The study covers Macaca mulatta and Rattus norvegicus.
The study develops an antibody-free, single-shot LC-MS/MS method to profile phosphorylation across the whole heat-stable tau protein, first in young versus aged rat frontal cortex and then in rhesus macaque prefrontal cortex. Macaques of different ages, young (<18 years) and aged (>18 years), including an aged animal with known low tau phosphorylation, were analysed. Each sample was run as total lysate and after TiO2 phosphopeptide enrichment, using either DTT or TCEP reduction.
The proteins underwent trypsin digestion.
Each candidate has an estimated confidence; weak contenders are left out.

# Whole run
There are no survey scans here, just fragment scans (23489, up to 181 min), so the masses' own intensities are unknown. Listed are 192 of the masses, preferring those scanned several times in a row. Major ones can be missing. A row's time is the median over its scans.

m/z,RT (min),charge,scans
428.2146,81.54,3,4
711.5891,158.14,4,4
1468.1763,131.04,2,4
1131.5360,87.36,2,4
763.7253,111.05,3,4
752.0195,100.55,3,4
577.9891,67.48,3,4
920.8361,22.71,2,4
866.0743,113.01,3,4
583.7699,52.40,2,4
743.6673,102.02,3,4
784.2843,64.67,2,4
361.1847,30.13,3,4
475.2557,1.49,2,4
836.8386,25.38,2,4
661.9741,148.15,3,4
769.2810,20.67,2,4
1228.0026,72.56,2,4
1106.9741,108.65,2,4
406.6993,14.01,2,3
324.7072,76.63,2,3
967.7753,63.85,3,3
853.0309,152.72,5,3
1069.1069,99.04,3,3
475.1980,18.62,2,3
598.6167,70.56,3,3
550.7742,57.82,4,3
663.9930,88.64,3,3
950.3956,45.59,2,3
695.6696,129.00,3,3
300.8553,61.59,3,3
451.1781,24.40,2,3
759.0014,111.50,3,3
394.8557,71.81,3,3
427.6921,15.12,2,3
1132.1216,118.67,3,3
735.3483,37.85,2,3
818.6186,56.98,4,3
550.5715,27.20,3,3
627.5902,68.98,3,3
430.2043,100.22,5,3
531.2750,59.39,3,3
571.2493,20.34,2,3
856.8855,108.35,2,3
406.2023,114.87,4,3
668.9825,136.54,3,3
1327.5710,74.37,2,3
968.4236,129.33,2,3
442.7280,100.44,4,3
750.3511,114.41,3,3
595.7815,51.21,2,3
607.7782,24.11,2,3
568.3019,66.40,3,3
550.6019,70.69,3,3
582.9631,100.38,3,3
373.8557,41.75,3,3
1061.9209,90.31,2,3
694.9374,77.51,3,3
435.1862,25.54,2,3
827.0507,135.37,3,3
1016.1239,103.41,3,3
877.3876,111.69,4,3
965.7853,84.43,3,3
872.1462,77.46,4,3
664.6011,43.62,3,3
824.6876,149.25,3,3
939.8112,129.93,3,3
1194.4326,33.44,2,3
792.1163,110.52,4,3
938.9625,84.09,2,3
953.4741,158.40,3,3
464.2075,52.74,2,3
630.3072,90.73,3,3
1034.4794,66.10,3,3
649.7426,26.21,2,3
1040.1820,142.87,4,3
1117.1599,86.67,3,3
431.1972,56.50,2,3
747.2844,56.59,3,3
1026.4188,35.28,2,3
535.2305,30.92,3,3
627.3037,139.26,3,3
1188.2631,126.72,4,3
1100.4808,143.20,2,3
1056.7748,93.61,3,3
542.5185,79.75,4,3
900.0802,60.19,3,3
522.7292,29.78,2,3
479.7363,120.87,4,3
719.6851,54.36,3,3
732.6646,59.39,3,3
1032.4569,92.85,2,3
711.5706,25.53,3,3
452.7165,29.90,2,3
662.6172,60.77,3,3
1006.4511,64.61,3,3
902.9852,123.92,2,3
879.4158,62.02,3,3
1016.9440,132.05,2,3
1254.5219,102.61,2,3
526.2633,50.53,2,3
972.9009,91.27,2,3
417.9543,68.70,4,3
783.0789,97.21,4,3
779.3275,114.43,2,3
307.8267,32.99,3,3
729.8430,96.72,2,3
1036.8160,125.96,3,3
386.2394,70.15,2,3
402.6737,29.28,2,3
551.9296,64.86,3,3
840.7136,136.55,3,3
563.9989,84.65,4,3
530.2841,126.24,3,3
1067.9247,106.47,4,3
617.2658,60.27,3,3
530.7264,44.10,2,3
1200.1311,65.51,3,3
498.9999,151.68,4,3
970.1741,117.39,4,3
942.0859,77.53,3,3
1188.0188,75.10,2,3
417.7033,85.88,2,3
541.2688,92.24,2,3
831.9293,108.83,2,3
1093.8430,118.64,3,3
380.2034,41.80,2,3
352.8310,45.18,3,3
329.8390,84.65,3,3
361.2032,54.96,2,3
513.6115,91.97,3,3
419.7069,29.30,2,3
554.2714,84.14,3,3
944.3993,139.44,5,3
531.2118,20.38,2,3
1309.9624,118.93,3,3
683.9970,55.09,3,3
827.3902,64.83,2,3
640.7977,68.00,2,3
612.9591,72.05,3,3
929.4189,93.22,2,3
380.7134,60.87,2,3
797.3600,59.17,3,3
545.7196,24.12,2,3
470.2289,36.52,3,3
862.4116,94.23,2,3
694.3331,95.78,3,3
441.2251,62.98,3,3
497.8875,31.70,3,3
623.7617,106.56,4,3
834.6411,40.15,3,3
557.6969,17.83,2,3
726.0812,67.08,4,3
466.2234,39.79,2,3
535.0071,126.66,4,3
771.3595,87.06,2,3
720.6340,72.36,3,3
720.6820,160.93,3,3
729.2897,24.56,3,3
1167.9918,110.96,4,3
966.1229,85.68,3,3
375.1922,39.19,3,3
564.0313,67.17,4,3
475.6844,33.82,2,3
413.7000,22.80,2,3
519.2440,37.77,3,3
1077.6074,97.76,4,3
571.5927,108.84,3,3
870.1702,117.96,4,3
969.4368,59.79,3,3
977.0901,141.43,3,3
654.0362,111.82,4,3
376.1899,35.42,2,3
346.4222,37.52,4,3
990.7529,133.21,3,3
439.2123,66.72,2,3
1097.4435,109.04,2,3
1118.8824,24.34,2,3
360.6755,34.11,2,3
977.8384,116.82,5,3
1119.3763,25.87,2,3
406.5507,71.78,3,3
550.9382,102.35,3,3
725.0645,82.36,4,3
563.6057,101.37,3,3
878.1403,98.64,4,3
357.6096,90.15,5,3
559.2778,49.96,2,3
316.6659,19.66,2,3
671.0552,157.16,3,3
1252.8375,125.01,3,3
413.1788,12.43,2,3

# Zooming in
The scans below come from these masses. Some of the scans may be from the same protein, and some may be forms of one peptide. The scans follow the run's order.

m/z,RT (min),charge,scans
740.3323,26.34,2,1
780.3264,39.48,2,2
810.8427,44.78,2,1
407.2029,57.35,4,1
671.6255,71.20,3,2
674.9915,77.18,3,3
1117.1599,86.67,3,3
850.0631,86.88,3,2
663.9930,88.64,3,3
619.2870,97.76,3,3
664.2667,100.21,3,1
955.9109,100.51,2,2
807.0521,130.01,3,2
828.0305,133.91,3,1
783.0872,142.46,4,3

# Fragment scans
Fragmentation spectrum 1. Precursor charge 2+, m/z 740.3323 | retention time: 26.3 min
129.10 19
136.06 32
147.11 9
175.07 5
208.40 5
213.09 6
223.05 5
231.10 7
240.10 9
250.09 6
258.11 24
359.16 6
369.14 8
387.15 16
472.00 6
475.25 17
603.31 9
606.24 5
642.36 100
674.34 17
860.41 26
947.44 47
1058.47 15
Marked peaks: 129.10 y1-H2O, 147.11 y1, 175.07 b2, 213.09 internal-TE-H2O, 231.10 internal-TE, 258.11 b3-H2O, 359.16 internal-TEQ, 387.15 b4-H2O, 475.25 y5, 603.31 y6, 674.34 y7, 860.41 y9, 947.44 y10, 1058.47 y11-NH3
Ranking:
  SSTEQSGEAQGEAAK, very strong, 99%
From: cAMP-dependent protein kinase inhibitor (EGK_19061, A0A8J8XFU5)

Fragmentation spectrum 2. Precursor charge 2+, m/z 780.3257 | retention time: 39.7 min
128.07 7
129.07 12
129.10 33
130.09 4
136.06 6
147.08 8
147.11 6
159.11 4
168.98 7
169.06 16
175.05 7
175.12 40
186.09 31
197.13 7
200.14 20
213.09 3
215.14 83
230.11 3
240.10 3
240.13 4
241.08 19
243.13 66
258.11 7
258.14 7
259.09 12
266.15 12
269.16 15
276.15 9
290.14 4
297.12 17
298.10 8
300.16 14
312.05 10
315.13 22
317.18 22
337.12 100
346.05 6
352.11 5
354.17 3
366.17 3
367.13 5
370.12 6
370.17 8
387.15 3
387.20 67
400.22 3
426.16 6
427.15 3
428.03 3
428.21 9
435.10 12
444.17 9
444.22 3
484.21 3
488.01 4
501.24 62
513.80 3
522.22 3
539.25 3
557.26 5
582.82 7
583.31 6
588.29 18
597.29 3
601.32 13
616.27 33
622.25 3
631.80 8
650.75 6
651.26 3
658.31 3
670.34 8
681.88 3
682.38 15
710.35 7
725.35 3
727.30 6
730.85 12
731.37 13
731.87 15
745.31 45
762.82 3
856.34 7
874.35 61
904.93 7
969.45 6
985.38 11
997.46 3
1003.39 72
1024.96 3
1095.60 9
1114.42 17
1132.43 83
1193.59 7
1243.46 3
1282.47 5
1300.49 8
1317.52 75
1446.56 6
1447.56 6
Marked peaks: 175.12 y1, 186.09 internal-GQ, 213.09 internal-PD, 215.14 a2, 230.11 internal-QE-CO, 240.10 internal-QE-H2O, 241.08 internal-EE-H2O, 243.13 b2, 258.11 internal-QE, 259.09 internal-EE, 290.14 y2, 297.12 internal-EGQ-H2O, 300.16 b3, 315.13 internal-EGQ, 370.17 y3-NH3, 387.15 internal-QEE, 387.20 y3, 400.22 a4, 428.21 b4, 444.17 internal-EGQE, 484.21 y4-NH3, 501.24 y4, 539.25 b5-H2O, 557.26 b5, 616.27 y5, 650.75 y11-NH3++, 727.30 y6-H2O, 745.31 y6, 856.34 y7-H2O, 874.35 y7, 985.38 y8-H2O, 1003.39 y8, 1114.42 y9-H2O, 1132.43 y9, 1243.46 y10-NH3, 1300.49 y11-NH3, 1317.52 y11, 1446.56 y12, 1447.56 y12 isotope
Ranking:
  LEGQEEEEDNPDR, very strong, 99%
From: Chromogranin-A (CHGA, H9FPA7)

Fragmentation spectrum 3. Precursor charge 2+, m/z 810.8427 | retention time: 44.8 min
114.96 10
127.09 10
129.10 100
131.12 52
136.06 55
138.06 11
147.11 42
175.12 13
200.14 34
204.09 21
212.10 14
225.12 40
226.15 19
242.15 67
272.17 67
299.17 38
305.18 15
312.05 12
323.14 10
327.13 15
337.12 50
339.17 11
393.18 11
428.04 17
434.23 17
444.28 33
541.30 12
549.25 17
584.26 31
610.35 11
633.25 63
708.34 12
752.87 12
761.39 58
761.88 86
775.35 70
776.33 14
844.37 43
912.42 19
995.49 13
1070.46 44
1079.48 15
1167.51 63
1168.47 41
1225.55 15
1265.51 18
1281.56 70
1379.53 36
Marked peaks: 129.10 y1-H2O, 147.11 y1, 200.14 y2-H2O, 212.10 internal-GGP, 225.12 b2-NH3, 242.15 b2, 299.17 b3, 305.18 y3, 339.17 b4-NH3, 434.23 y4, 549.25 y5, 584.26 y11-H3PO4++, 633.25 y11++, 775.35 y7, 844.37 y8-H3PO4, 1070.46 y10-H3PO4, 1167.51 y11-H3PO4, 1281.56 y13-H3PO4, 1379.53 y13
Ranking:
  LQGGPPES[Phospho]PEDESAK, very strong, 99%
From: Leucine rich adaptor protein 1 (LURAP1, F6VDA3)

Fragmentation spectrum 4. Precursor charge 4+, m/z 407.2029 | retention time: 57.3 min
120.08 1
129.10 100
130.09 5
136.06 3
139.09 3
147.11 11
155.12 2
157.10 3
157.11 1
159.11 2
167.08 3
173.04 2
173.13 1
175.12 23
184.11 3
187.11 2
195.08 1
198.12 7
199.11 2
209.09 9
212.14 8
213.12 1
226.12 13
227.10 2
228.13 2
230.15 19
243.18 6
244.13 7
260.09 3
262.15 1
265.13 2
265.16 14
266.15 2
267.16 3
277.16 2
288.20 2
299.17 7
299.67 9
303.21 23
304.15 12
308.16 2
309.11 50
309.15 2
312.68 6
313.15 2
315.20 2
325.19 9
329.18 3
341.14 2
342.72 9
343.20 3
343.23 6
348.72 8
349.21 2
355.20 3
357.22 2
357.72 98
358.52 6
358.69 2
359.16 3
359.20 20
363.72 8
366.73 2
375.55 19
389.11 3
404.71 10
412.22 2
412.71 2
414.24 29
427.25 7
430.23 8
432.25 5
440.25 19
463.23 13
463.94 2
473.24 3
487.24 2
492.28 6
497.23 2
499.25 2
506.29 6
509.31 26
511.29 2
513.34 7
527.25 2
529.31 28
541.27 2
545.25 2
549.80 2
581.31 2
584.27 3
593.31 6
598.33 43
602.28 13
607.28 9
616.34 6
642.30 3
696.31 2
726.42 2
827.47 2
Marked peaks: nothing assigned
Ranking: unknown

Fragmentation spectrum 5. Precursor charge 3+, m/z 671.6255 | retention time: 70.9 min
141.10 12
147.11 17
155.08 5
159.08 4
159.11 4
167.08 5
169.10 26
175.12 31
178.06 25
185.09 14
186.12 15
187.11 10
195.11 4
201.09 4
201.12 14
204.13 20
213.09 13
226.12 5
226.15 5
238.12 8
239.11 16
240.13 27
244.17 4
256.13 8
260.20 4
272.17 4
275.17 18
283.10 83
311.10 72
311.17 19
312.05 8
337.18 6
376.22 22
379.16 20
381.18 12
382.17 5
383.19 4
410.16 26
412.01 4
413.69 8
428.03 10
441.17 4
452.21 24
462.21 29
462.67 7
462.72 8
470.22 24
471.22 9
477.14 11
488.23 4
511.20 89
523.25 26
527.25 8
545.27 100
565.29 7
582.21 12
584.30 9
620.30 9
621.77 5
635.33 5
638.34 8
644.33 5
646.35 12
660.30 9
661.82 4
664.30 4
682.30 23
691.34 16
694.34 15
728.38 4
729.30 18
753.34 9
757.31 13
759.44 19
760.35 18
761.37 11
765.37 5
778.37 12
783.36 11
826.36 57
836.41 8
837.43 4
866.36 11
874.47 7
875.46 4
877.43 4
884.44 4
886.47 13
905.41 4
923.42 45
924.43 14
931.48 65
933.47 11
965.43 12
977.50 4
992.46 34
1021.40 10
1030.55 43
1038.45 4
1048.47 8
Marked peaks: 141.10 a2, 169.10 b2, 175.12 y1, 238.12 internal-PAS-H2O, 240.13 b3, 256.13 internal-PAS, 311.17 b4, 337.18 internal-PAAP, 381.18 internal-APDP, 413.69 y8-H3PO4++, 452.21 internal-PAAPD, 462.21 y9-H3PO4++, 470.22 internal-PASVD, 477.14 internal-DPPS[Phospho], 511.20 y9++, 523.25 b6, 527.25 y5-H2O, 545.27 y5, 620.30 b7, 660.30 y6, 691.34 b8, 778.37 b9, 826.36 y8-H3PO4, 877.43 b10, 923.42 y9-H3PO4, 992.46 b11, 1021.40 y9, 1038.45 y10-H3PO4
Ranking:
  APAAPDPASVDPPS[Phospho]DPSADR, very strong, 99%
From: APC membrane recruitment protein 2 (FAM123A, H9FFK7)

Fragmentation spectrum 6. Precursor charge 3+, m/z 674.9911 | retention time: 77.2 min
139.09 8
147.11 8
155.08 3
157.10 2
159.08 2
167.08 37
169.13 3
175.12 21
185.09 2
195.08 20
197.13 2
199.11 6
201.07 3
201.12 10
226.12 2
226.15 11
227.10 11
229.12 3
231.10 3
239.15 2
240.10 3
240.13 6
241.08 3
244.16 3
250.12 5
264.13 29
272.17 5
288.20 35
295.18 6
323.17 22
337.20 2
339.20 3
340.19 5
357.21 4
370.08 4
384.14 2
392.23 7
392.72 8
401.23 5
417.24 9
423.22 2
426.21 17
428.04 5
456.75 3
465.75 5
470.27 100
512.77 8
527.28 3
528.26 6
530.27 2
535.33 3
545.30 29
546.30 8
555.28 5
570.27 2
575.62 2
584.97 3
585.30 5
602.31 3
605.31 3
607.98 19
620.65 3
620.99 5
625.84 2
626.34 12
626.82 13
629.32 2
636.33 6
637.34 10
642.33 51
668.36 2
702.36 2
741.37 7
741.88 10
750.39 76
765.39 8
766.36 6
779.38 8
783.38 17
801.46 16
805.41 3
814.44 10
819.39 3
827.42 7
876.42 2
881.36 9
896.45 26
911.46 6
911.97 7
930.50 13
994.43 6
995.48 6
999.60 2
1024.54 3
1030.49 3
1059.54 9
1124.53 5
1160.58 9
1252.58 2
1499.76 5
Marked peaks: 175.12 y1, 199.11 internal-PE-CO, 201.07 b2-H3PO4, 226.15 internal-PK, 227.10 internal-PE, 231.10 internal-TE, 288.20 y2, 337.20 y5++, 340.19 internal-PEL, 392.23 y6-H2O++, 392.72 y6-NH3++, 401.23 y6++, 417.24 y3, 426.21 b4-H3PO4, 456.75 y7-H2O++, 465.75 y7++, 530.27 y8++, 545.30 y4, 570.27 internal-PELTE, 637.34 y10++, 642.33 prec-H3PO4+++, 741.37 y12-H2O++, 741.88 y12-NH3++, 750.39 y12++, 765.39 b7-H3PO4, 801.46 y6, 814.44 y13++, 819.39 b14-H3PO4++, 930.50 y7, 995.48 b9-H3PO4, 1059.54 y8, 1124.53 b10-H3PO4, 1160.58 y9, 1252.58 b11-H3PO4, 1499.76 y12
Ranking:
  MS[Phospho]PKPELTEEQKQEIR, very strong, 99%
From: Centrin-2 (CETN2, F7HT47)

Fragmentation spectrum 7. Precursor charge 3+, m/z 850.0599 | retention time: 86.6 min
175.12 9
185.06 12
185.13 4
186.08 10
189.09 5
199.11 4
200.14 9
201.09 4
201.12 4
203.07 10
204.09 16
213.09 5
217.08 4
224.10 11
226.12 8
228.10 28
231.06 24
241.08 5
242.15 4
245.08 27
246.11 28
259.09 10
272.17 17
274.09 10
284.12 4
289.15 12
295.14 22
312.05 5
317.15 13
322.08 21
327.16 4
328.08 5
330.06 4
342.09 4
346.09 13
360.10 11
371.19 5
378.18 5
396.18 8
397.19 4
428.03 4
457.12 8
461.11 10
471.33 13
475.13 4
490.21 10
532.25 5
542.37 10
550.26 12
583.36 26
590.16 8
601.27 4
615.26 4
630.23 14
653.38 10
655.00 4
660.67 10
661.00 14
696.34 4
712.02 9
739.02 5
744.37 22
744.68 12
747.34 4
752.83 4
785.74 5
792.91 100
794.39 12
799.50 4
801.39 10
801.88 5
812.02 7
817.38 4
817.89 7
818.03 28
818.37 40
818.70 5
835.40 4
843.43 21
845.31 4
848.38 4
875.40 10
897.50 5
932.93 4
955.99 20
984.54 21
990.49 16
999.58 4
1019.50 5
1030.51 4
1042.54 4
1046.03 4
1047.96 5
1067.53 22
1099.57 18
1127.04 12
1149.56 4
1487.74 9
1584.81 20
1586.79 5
Marked peaks: 175.12 y1, 189.09 b2, 226.12 internal-GAP, 228.10 b3-H2O, 246.11 b3, 272.17 y2, 289.15 a4, 317.15 b4, 322.08 internal-PGS[Phospho], 327.16 internal-PQT, 396.18 b5-H2O, 583.36 y5, 601.27 internal-PPGPHD, 792.91 y16++, 843.43 y17++, 845.31 b9-H2O, 955.99 y19++, 984.54 y10, 990.49 y20-H3PO4++, 1067.53 y22-H3PO4++, 1099.57 y11, 1487.74 y15, 1584.81 y16
Ranking:
  TSGAPGS[Phospho]PQTPPGPHDSGGSLPLTPR, strong, 90%
From: HEXIM P-TEFb complex subunit 2 (HEXIM2, A0A5F8A9M9)

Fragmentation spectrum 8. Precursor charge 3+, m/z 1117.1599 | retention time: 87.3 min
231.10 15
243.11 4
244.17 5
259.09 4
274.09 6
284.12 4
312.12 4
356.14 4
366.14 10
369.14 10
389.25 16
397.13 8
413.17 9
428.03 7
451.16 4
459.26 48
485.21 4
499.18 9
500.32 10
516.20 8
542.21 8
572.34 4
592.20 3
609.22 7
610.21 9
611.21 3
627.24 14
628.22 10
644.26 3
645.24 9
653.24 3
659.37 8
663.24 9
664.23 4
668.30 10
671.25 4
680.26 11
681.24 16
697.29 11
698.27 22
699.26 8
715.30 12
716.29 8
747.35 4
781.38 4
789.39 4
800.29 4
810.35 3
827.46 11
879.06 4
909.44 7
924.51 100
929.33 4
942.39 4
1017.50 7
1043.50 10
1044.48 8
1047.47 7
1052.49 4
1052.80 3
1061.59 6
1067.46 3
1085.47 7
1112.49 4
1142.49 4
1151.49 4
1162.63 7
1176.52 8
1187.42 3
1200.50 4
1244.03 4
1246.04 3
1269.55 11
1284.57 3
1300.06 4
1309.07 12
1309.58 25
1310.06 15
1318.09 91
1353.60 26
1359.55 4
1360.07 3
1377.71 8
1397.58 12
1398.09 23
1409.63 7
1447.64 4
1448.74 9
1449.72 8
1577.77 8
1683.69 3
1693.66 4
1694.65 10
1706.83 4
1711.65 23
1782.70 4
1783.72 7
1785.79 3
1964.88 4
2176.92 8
Marked peaks: 231.10 b2, 243.11 internal-NQ, 259.09 internal-EE, 284.12 internal-PGE, 413.17 internal-PGEE, 459.26 y4, 499.18 b5-NH3, 516.20 b5, 572.34 y5, 627.24 b6-NH3, 644.26 b6, 659.37 y6, 671.25 internal-PGEEEE, 697.29 b7-H2O, 698.27 b7-NH3, 715.30 b7, 789.39 y15++, 827.46 y8, 909.44 y17-H2O++, 924.51 y9, 1047.47 y19++, 1061.59 y10, 1162.63 y11, 1176.52 y21++, 1269.55 y23++, 1309.07 y24-H2O++, 1309.58 y24-NH3++, 1318.09 y24++, 1353.60 y25++, 1377.71 y13, 1448.74 y14, 1577.77 y15, 1706.83 y16
Ranking:
  TEGNNQAPGEEEEEEEEATNTHPPASLPSQK, very strong, 99%
From: Chromogranin-A (CHGA, H9FPA7)

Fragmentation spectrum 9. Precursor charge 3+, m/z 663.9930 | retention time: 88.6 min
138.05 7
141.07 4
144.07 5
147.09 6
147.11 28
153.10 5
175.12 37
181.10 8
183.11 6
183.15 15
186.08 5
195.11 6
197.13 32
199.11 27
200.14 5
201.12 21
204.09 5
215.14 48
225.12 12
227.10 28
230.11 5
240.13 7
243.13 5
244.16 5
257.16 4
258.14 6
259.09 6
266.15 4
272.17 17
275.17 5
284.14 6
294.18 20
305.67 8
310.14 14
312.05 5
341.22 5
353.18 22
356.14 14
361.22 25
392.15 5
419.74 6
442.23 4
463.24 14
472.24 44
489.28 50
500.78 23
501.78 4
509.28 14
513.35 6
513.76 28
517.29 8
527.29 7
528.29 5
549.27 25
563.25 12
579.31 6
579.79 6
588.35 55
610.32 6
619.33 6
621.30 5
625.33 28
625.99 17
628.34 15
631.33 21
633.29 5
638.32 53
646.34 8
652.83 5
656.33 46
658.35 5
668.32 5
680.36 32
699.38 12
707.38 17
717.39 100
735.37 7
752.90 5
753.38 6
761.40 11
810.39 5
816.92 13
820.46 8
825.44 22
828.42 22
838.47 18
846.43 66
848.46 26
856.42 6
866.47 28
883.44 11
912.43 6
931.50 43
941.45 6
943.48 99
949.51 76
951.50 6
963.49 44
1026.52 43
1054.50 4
Marked peaks: 175.12 y1, 199.11 internal-EP-CO, 215.14 a2, 225.12 b2-H2O, 227.10 internal-EP, 243.13 b2, 257.16 y2-NH3, 259.09 internal-EE, 353.18 b3-H2O, 361.22 y3, 463.24 y8-H2O++, 472.24 y8++, 489.28 y4, 509.28 b4-H2O, 513.76 y9-H3PO4++, 527.29 b4, 588.35 y5, 628.34 a5, 631.33 prec-H3PO4+++, 638.32 b5-H2O, 652.83 b11-H3PO4++, 656.33 b5, 699.38 y6-H2O, 717.39 y6, 735.37 b6-H2O, 753.38 b6, 761.40 y13-H3PO4++, 810.39 y13++, 825.44 y14-H3PO4++, 828.42 y7-H2O, 846.43 y7, 848.46 b7-H2O, 866.47 b7, 943.48 y8, 949.51 b8-H3PO4, 1026.52 y9-H3PO4
Ranking:
  ELQREPLT[Phospho]PEEVQSVR, very strong, 99%
From: Anamorsin (CIAPIN1, H9FXF1)

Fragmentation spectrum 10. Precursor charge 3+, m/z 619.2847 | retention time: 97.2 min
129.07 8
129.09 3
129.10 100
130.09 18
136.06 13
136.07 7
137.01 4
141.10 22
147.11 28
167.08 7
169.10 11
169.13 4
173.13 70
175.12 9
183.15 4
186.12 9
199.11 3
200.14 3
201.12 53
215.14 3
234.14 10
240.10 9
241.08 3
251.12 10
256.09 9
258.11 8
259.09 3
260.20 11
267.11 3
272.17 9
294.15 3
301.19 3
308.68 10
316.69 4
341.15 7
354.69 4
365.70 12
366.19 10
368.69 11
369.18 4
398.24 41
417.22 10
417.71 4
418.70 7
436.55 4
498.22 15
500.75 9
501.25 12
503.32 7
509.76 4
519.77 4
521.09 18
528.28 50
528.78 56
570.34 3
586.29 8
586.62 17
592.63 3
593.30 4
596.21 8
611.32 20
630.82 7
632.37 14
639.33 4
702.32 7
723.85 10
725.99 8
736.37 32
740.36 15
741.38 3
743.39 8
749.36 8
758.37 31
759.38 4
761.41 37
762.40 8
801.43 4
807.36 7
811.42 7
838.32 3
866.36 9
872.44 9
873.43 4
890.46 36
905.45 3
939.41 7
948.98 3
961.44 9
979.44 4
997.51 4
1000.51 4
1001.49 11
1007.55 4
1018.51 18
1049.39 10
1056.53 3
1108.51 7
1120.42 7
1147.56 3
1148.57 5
Marked peaks: 129.10 y1-H2O, 130.09 y1-NH3, 147.11 y1, 234.14 y2, 316.69 y5++, 498.22 b6-H3PO4, 500.75 y8-H2O++, 501.25 y8-NH3++, 503.32 y4, 509.76 y8++, 586.62 prec-H3PO4+++, 596.21 b6, 611.32 b7-H3PO4, 630.82 y10++, 632.37 y5, 723.85 y12++, 740.36 b8-H3PO4, 743.39 y6-H2O, 758.37 y13-H3PO4++, 761.41 y6, 807.36 y13++, 872.44 y7-H2O, 873.43 y7-NH3, 890.46 y7, 1000.51 y8-H2O, 1001.49 y8-NH3, 1018.51 y8, 1147.56 y9
Ranking:
  GGKS[Phospho]GELEQEEERLSK, very strong, 99%
From: Chromogranin-A (CHGA, H9FPA7)

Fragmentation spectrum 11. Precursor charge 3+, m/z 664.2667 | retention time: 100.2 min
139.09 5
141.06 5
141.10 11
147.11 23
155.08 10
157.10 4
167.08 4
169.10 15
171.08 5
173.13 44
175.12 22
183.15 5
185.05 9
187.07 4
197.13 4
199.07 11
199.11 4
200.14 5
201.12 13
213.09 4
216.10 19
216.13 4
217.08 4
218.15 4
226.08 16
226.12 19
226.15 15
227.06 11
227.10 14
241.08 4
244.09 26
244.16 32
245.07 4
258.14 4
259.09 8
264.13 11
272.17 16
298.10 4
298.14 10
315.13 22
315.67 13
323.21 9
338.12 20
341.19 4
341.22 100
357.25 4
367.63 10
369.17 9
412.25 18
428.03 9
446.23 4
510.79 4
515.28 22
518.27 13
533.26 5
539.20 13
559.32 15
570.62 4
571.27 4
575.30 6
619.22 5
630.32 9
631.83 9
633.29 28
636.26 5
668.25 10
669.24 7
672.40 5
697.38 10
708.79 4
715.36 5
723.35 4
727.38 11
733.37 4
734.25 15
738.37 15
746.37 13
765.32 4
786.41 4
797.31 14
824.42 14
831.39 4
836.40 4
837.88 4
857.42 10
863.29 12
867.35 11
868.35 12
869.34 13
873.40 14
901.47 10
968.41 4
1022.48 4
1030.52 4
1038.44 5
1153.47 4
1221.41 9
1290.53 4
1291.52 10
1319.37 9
Marked peaks: 147.11 y1, 226.15 y2-H2O, 244.16 y2, 323.21 y3-H2O, 338.12 b2, 341.22 y3, 367.63 b6-H3PO4++, 412.25 y4, 559.32 y5, 571.27 y10-H2O++, 619.22 b5-H3PO4, 672.40 y6, 734.25 b6-H3PO4, 863.29 b7-H3PO4, 901.47 y8, 1030.52 y9, 1221.41 b10-H3PO4, 1319.37 b10
Ranking:
  RT[Phospho]PS[Phospho]DDEEDNLFAPPK, very strong, 99%
From: WASH complex subunit FAM21A (FAM21A, H9Z8S6)

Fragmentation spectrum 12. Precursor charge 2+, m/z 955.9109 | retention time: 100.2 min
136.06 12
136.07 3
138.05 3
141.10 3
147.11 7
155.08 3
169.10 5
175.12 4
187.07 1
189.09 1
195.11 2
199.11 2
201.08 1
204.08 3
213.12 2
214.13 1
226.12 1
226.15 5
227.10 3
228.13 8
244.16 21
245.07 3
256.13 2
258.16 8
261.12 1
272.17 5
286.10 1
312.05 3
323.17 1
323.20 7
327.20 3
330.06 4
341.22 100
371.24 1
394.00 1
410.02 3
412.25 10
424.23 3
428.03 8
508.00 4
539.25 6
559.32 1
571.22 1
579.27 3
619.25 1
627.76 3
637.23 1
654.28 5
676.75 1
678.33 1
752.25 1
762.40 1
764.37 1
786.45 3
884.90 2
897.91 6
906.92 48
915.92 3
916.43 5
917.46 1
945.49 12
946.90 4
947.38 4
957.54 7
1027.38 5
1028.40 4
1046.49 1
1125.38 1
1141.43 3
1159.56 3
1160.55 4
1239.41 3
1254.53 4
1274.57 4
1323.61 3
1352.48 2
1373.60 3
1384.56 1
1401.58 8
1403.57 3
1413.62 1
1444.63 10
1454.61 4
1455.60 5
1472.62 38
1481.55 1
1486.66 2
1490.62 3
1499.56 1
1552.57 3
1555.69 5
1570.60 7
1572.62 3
Compared with scan 11, this peptide measures about 79.97 Da lighter. Recurring here: scan 11's y1, y2, y3, y4 and y5. Shifted by that mass: that scan's b2 to 258.16, b10 to 1239.41.
Marked peaks: 141.10 internal-AP-CO, 147.11 y1, 169.10 internal-AP, 195.11 internal-PP, 199.11 internal-TP, 226.15 y2-H2O, 228.13 internal-NL, 244.16 y2, 245.07 internal-DE, 258.16 b2, 323.20 y3-H2O, 341.22 y3, 412.25 y4, 424.23 b4-H3PO4, 539.25 b5-H3PO4, 559.32 y5, 571.22 b10-H3PO4++, 627.76 b11-H3PO4++, 637.23 b5, 654.28 b6-H3PO4, 676.75 b11++, 752.25 b6, 786.45 y7, 906.92 prec-H3PO4++, 946.90 prec-H2O++, 947.38 prec-NH3++, 1027.38 b9-H3PO4, 1125.38 b9, 1141.43 b10-H3PO4, 1159.56 y10, 1239.41 b10, 1254.53 b11-H3PO4, 1274.57 y11, 1352.48 b11, 1401.58 b12-H3PO4, 1472.62 b13-H3PO4, 1481.55 b12-H2O, 1499.56 b12, 1552.57 b13-H2O, 1555.69 y14-H3PO4, 1570.60 b13
Ranking:
  RTPS[Phospho]DDEEDNLFAPPK, strong, 95%
From: WASH complex subunit FAM21A (FAM21A, H9Z8S6)

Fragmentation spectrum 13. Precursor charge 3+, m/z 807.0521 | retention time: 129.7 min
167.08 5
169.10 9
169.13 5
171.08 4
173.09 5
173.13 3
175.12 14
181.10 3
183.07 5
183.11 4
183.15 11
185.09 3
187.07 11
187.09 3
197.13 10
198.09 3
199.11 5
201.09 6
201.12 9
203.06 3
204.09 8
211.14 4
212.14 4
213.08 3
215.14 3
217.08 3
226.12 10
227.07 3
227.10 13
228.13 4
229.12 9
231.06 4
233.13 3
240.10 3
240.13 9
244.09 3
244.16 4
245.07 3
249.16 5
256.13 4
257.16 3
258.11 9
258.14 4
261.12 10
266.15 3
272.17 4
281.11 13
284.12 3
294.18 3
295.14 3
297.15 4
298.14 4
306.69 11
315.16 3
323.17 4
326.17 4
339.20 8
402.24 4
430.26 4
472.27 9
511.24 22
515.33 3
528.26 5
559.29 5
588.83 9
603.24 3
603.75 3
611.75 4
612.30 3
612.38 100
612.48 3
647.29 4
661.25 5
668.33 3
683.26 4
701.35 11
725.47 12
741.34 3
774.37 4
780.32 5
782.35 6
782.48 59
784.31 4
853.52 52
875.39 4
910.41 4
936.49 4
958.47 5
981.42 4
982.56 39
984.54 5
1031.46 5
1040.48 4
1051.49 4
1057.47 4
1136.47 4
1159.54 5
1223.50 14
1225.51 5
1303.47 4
Marked peaks: 167.08 internal-PS-H2O, 173.09 internal-EA-CO, 175.12 y1, 183.07 internal-EA-H2O, 183.15 internal-LP-CO, 185.09 internal-PS, 201.09 internal-EA, 201.12 internal-VE-CO, 211.14 internal-LP, 217.08 internal-ED-CO, 227.07 internal-ED-H2O, 228.13 internal-QV, 229.12 internal-VE, 240.10 internal-QE-H2O, 245.07 internal-ED, 257.16 y2-NH3, 258.11 internal-QE, 306.69 y5++, 339.20 internal-PLQ, 402.24 y3, 511.24 b4-NH3, 515.33 y4, 528.26 b4, 612.38 y5, 661.25 b11-NH3++, 725.47 y6, 782.35 b7-NH3, 782.48 y7, 853.52 y8, 910.41 b8-NH3, 982.56 y9
Ranking:
  QGWRPSSQEDS[Phospho]VEAGLPLQVR, strong, 85%
From: Chromogranin-A (CHGA, H9FPA7)

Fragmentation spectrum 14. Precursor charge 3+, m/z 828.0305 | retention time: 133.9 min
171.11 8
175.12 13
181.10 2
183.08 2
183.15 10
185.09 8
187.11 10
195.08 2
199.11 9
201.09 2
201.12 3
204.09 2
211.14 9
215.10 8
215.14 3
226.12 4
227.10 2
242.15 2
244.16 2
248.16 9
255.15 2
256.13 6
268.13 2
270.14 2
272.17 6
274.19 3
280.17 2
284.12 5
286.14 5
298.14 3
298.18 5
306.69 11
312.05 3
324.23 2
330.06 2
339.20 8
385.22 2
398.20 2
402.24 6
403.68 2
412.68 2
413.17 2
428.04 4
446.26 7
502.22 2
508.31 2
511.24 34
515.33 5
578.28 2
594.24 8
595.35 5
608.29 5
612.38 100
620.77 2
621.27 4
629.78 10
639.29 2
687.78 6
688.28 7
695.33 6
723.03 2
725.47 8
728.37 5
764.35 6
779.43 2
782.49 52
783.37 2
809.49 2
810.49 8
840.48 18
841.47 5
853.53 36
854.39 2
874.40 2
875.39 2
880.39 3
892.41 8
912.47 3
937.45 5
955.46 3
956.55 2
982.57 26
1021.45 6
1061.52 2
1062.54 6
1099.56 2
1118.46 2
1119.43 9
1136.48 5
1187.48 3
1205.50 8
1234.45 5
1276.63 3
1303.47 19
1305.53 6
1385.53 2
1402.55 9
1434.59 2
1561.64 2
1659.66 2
Compared with scan 13, the neutral mass is about 62.94 Da heavier. Recurring here: that scan's y3, y4, y5, y5++, y6, y7, y8 and y9.
Marked peaks: 171.11 internal-GL, 175.12 y1, 183.08 internal-EA-H2O, 183.15 internal-LP-CO, 185.09 internal-PS, 201.09 internal-EA, 211.14 internal-LP, 242.15 internal-LQ, 256.13 b4++, 274.19 y2, 306.69 y5++, 324.23 internal-LPL, 339.20 internal-PLQ, 385.22 y3-NH3, 402.24 y3, 511.24 b4, 515.33 y4, 595.35 y5-NH3, 608.29 b5, 612.38 y5, 695.33 b6, 725.47 y6, 764.35 b7-H3PO4, 782.49 y7, 853.53 y8, 892.41 b8-H3PO4, 937.45 y17-H3PO4++, 982.57 y9, 1021.45 b9-H3PO4, 1119.43 b9, 1136.48 b10-H3PO4, 1234.45 b10, 1303.47 b11-H3PO4, 1402.55 b12-H3PO4, 1659.66 b15-H3PO4
Ranking:
  [Gln->pyro-Glu]-QGWRPSS[Phospho]QEDS[Phospho]VEAGLPLQVR, strong, 90%
  [Gln->pyro-Glu]-QGWRPS[Phospho]SQEDS[Phospho]VEAGLPLQVR, very weak, 10%
From: Chromogranin-A (CHGA, H9FPA7)

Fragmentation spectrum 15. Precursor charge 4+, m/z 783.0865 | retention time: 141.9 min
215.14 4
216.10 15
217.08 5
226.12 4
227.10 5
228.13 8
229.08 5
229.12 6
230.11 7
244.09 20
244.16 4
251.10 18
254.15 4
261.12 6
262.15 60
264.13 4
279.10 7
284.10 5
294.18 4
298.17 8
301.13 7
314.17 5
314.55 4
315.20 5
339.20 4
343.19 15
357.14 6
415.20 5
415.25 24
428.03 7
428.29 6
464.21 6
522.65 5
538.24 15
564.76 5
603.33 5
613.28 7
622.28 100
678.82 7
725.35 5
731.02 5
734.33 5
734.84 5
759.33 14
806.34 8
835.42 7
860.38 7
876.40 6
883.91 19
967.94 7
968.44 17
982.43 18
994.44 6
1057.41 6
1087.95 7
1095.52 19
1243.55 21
Marked peaks: 216.10 internal-SQ, 228.13 internal-NI, 230.11 b3, 244.09 internal-DQ, 262.15 y2, 301.13 internal-WN, 315.20 a4, 343.19 b4, 415.20 y12+++, 464.21 y4, 538.24 y10++, 564.76 y11-H2O++, 613.28 y12-H2O++, 622.28 y6, 678.82 y13++, 759.33 y7, 860.38 y8, 883.91 y16-H2O++, 1243.55 y12
Ranking:
  ASALLFS[Phospho]SDEEDQWNIPASQTHSASDSR, weak, 50%
  ASALLFSS[Phospho]DEEDQWNIPASQTHSASDSR, weak, 40%
From: WASH complex subunit FAM21A (FAM21A, H9Z8S6)

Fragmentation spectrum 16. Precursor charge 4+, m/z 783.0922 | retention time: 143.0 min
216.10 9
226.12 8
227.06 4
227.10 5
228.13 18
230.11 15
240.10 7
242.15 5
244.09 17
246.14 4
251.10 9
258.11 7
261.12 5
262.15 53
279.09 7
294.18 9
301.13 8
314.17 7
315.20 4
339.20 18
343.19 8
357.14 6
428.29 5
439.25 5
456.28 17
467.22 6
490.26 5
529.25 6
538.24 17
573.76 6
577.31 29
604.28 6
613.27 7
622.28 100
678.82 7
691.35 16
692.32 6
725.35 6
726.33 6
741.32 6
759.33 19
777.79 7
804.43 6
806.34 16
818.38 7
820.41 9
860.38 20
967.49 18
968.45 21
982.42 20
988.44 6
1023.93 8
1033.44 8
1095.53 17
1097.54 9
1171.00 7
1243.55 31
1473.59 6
Marked peaks: 216.10 internal-SQ, 228.13 internal-NI, 230.11 b3, 244.09 internal-DQ, 262.15 y2, 301.13 internal-WN, 315.20 a4, 343.19 b4, 428.29 a5, 456.28 b5, 538.24 y10++, 573.76 y11++, 604.28 y6-H2O, 613.27 y12-H2O++, 622.28 y6, 678.82 y13++, 741.32 y7-H2O, 759.33 y7, 860.38 y8, 988.44 y9, 1243.55 y12, 1473.59 b13
Ranking:
  ASALLFSS[Phospho]DEEDQWNIPASQTHSASDSR, weak, 55%
  ASALLFS[Phospho]SDEEDQWNIPASQTHSASDSR, very weak, 35%
From: WASH complex subunit FAM21A (FAM21A, H9Z8S6)

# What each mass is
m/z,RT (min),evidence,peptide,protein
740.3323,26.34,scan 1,SSTEQSGEAQGEAAK,cAMP-dependent protein kinase inhibitor (A0A8J8XFU5)
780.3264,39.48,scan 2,LEGQEEEEDNPDR,CHGA
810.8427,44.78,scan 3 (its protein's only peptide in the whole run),LQGGPPES[Phospho]PEDESAK,LURAP1 (rests on one peptide)
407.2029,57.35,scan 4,unassigned,-
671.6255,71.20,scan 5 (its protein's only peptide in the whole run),APAAPDPASVDPPS[Phospho]DPSADR,FAM123A (rests on one peptide)
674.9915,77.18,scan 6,MS[Phospho]PKPELTEEQKQEIR,CETN2
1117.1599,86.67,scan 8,TEGNNQAPGEEEEEEEEATNTHPPASLPSQK,CHGA
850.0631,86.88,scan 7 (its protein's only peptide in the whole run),TSGAPGS[Phospho]PQTPPGPHDSGGSLPLTPR,HEXIM2 (rests on one peptide)
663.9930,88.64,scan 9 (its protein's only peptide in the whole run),ELQREPLT[Phospho]PEEVQSVR,CIAPIN1 (rests on one peptide)
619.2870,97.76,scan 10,GGKS[Phospho]GELEQEEERLSK,CHGA
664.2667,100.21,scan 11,RT[Phospho]PS[Phospho]DDEEDNLFAPPK,FAM21A
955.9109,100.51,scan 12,RTPS[Phospho]DDEEDNLFAPPK,FAM21A
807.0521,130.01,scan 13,QGWRPSSQEDS[Phospho]VEAGLPLQVR,CHGA
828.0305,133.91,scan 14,[Gln->pyro-Glu]-QGWRPSS[Phospho]QEDS[Phospho]VEAGLPLQVR (site uncertain),CHGA
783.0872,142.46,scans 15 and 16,ASALLFSS[Phospho]DEEDQWNIPASQTHSASDSR (site uncertain),FAM21A

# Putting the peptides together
- Scans 2, 8, 10, 13 and 14: 4 peptides of Chromogranin-A (CHGA, H9FPA7). These scans cover residues 163-193, 320-335, 359-371 and 393-413 of its 458 residues.
- Scans 11, 12, 15 and 16: 2 peptides of WASH complex subunit FAM21A (FAM21A, H9Z8S6). These scans cover residues 330-345 and 611-638 of its 1335 residues.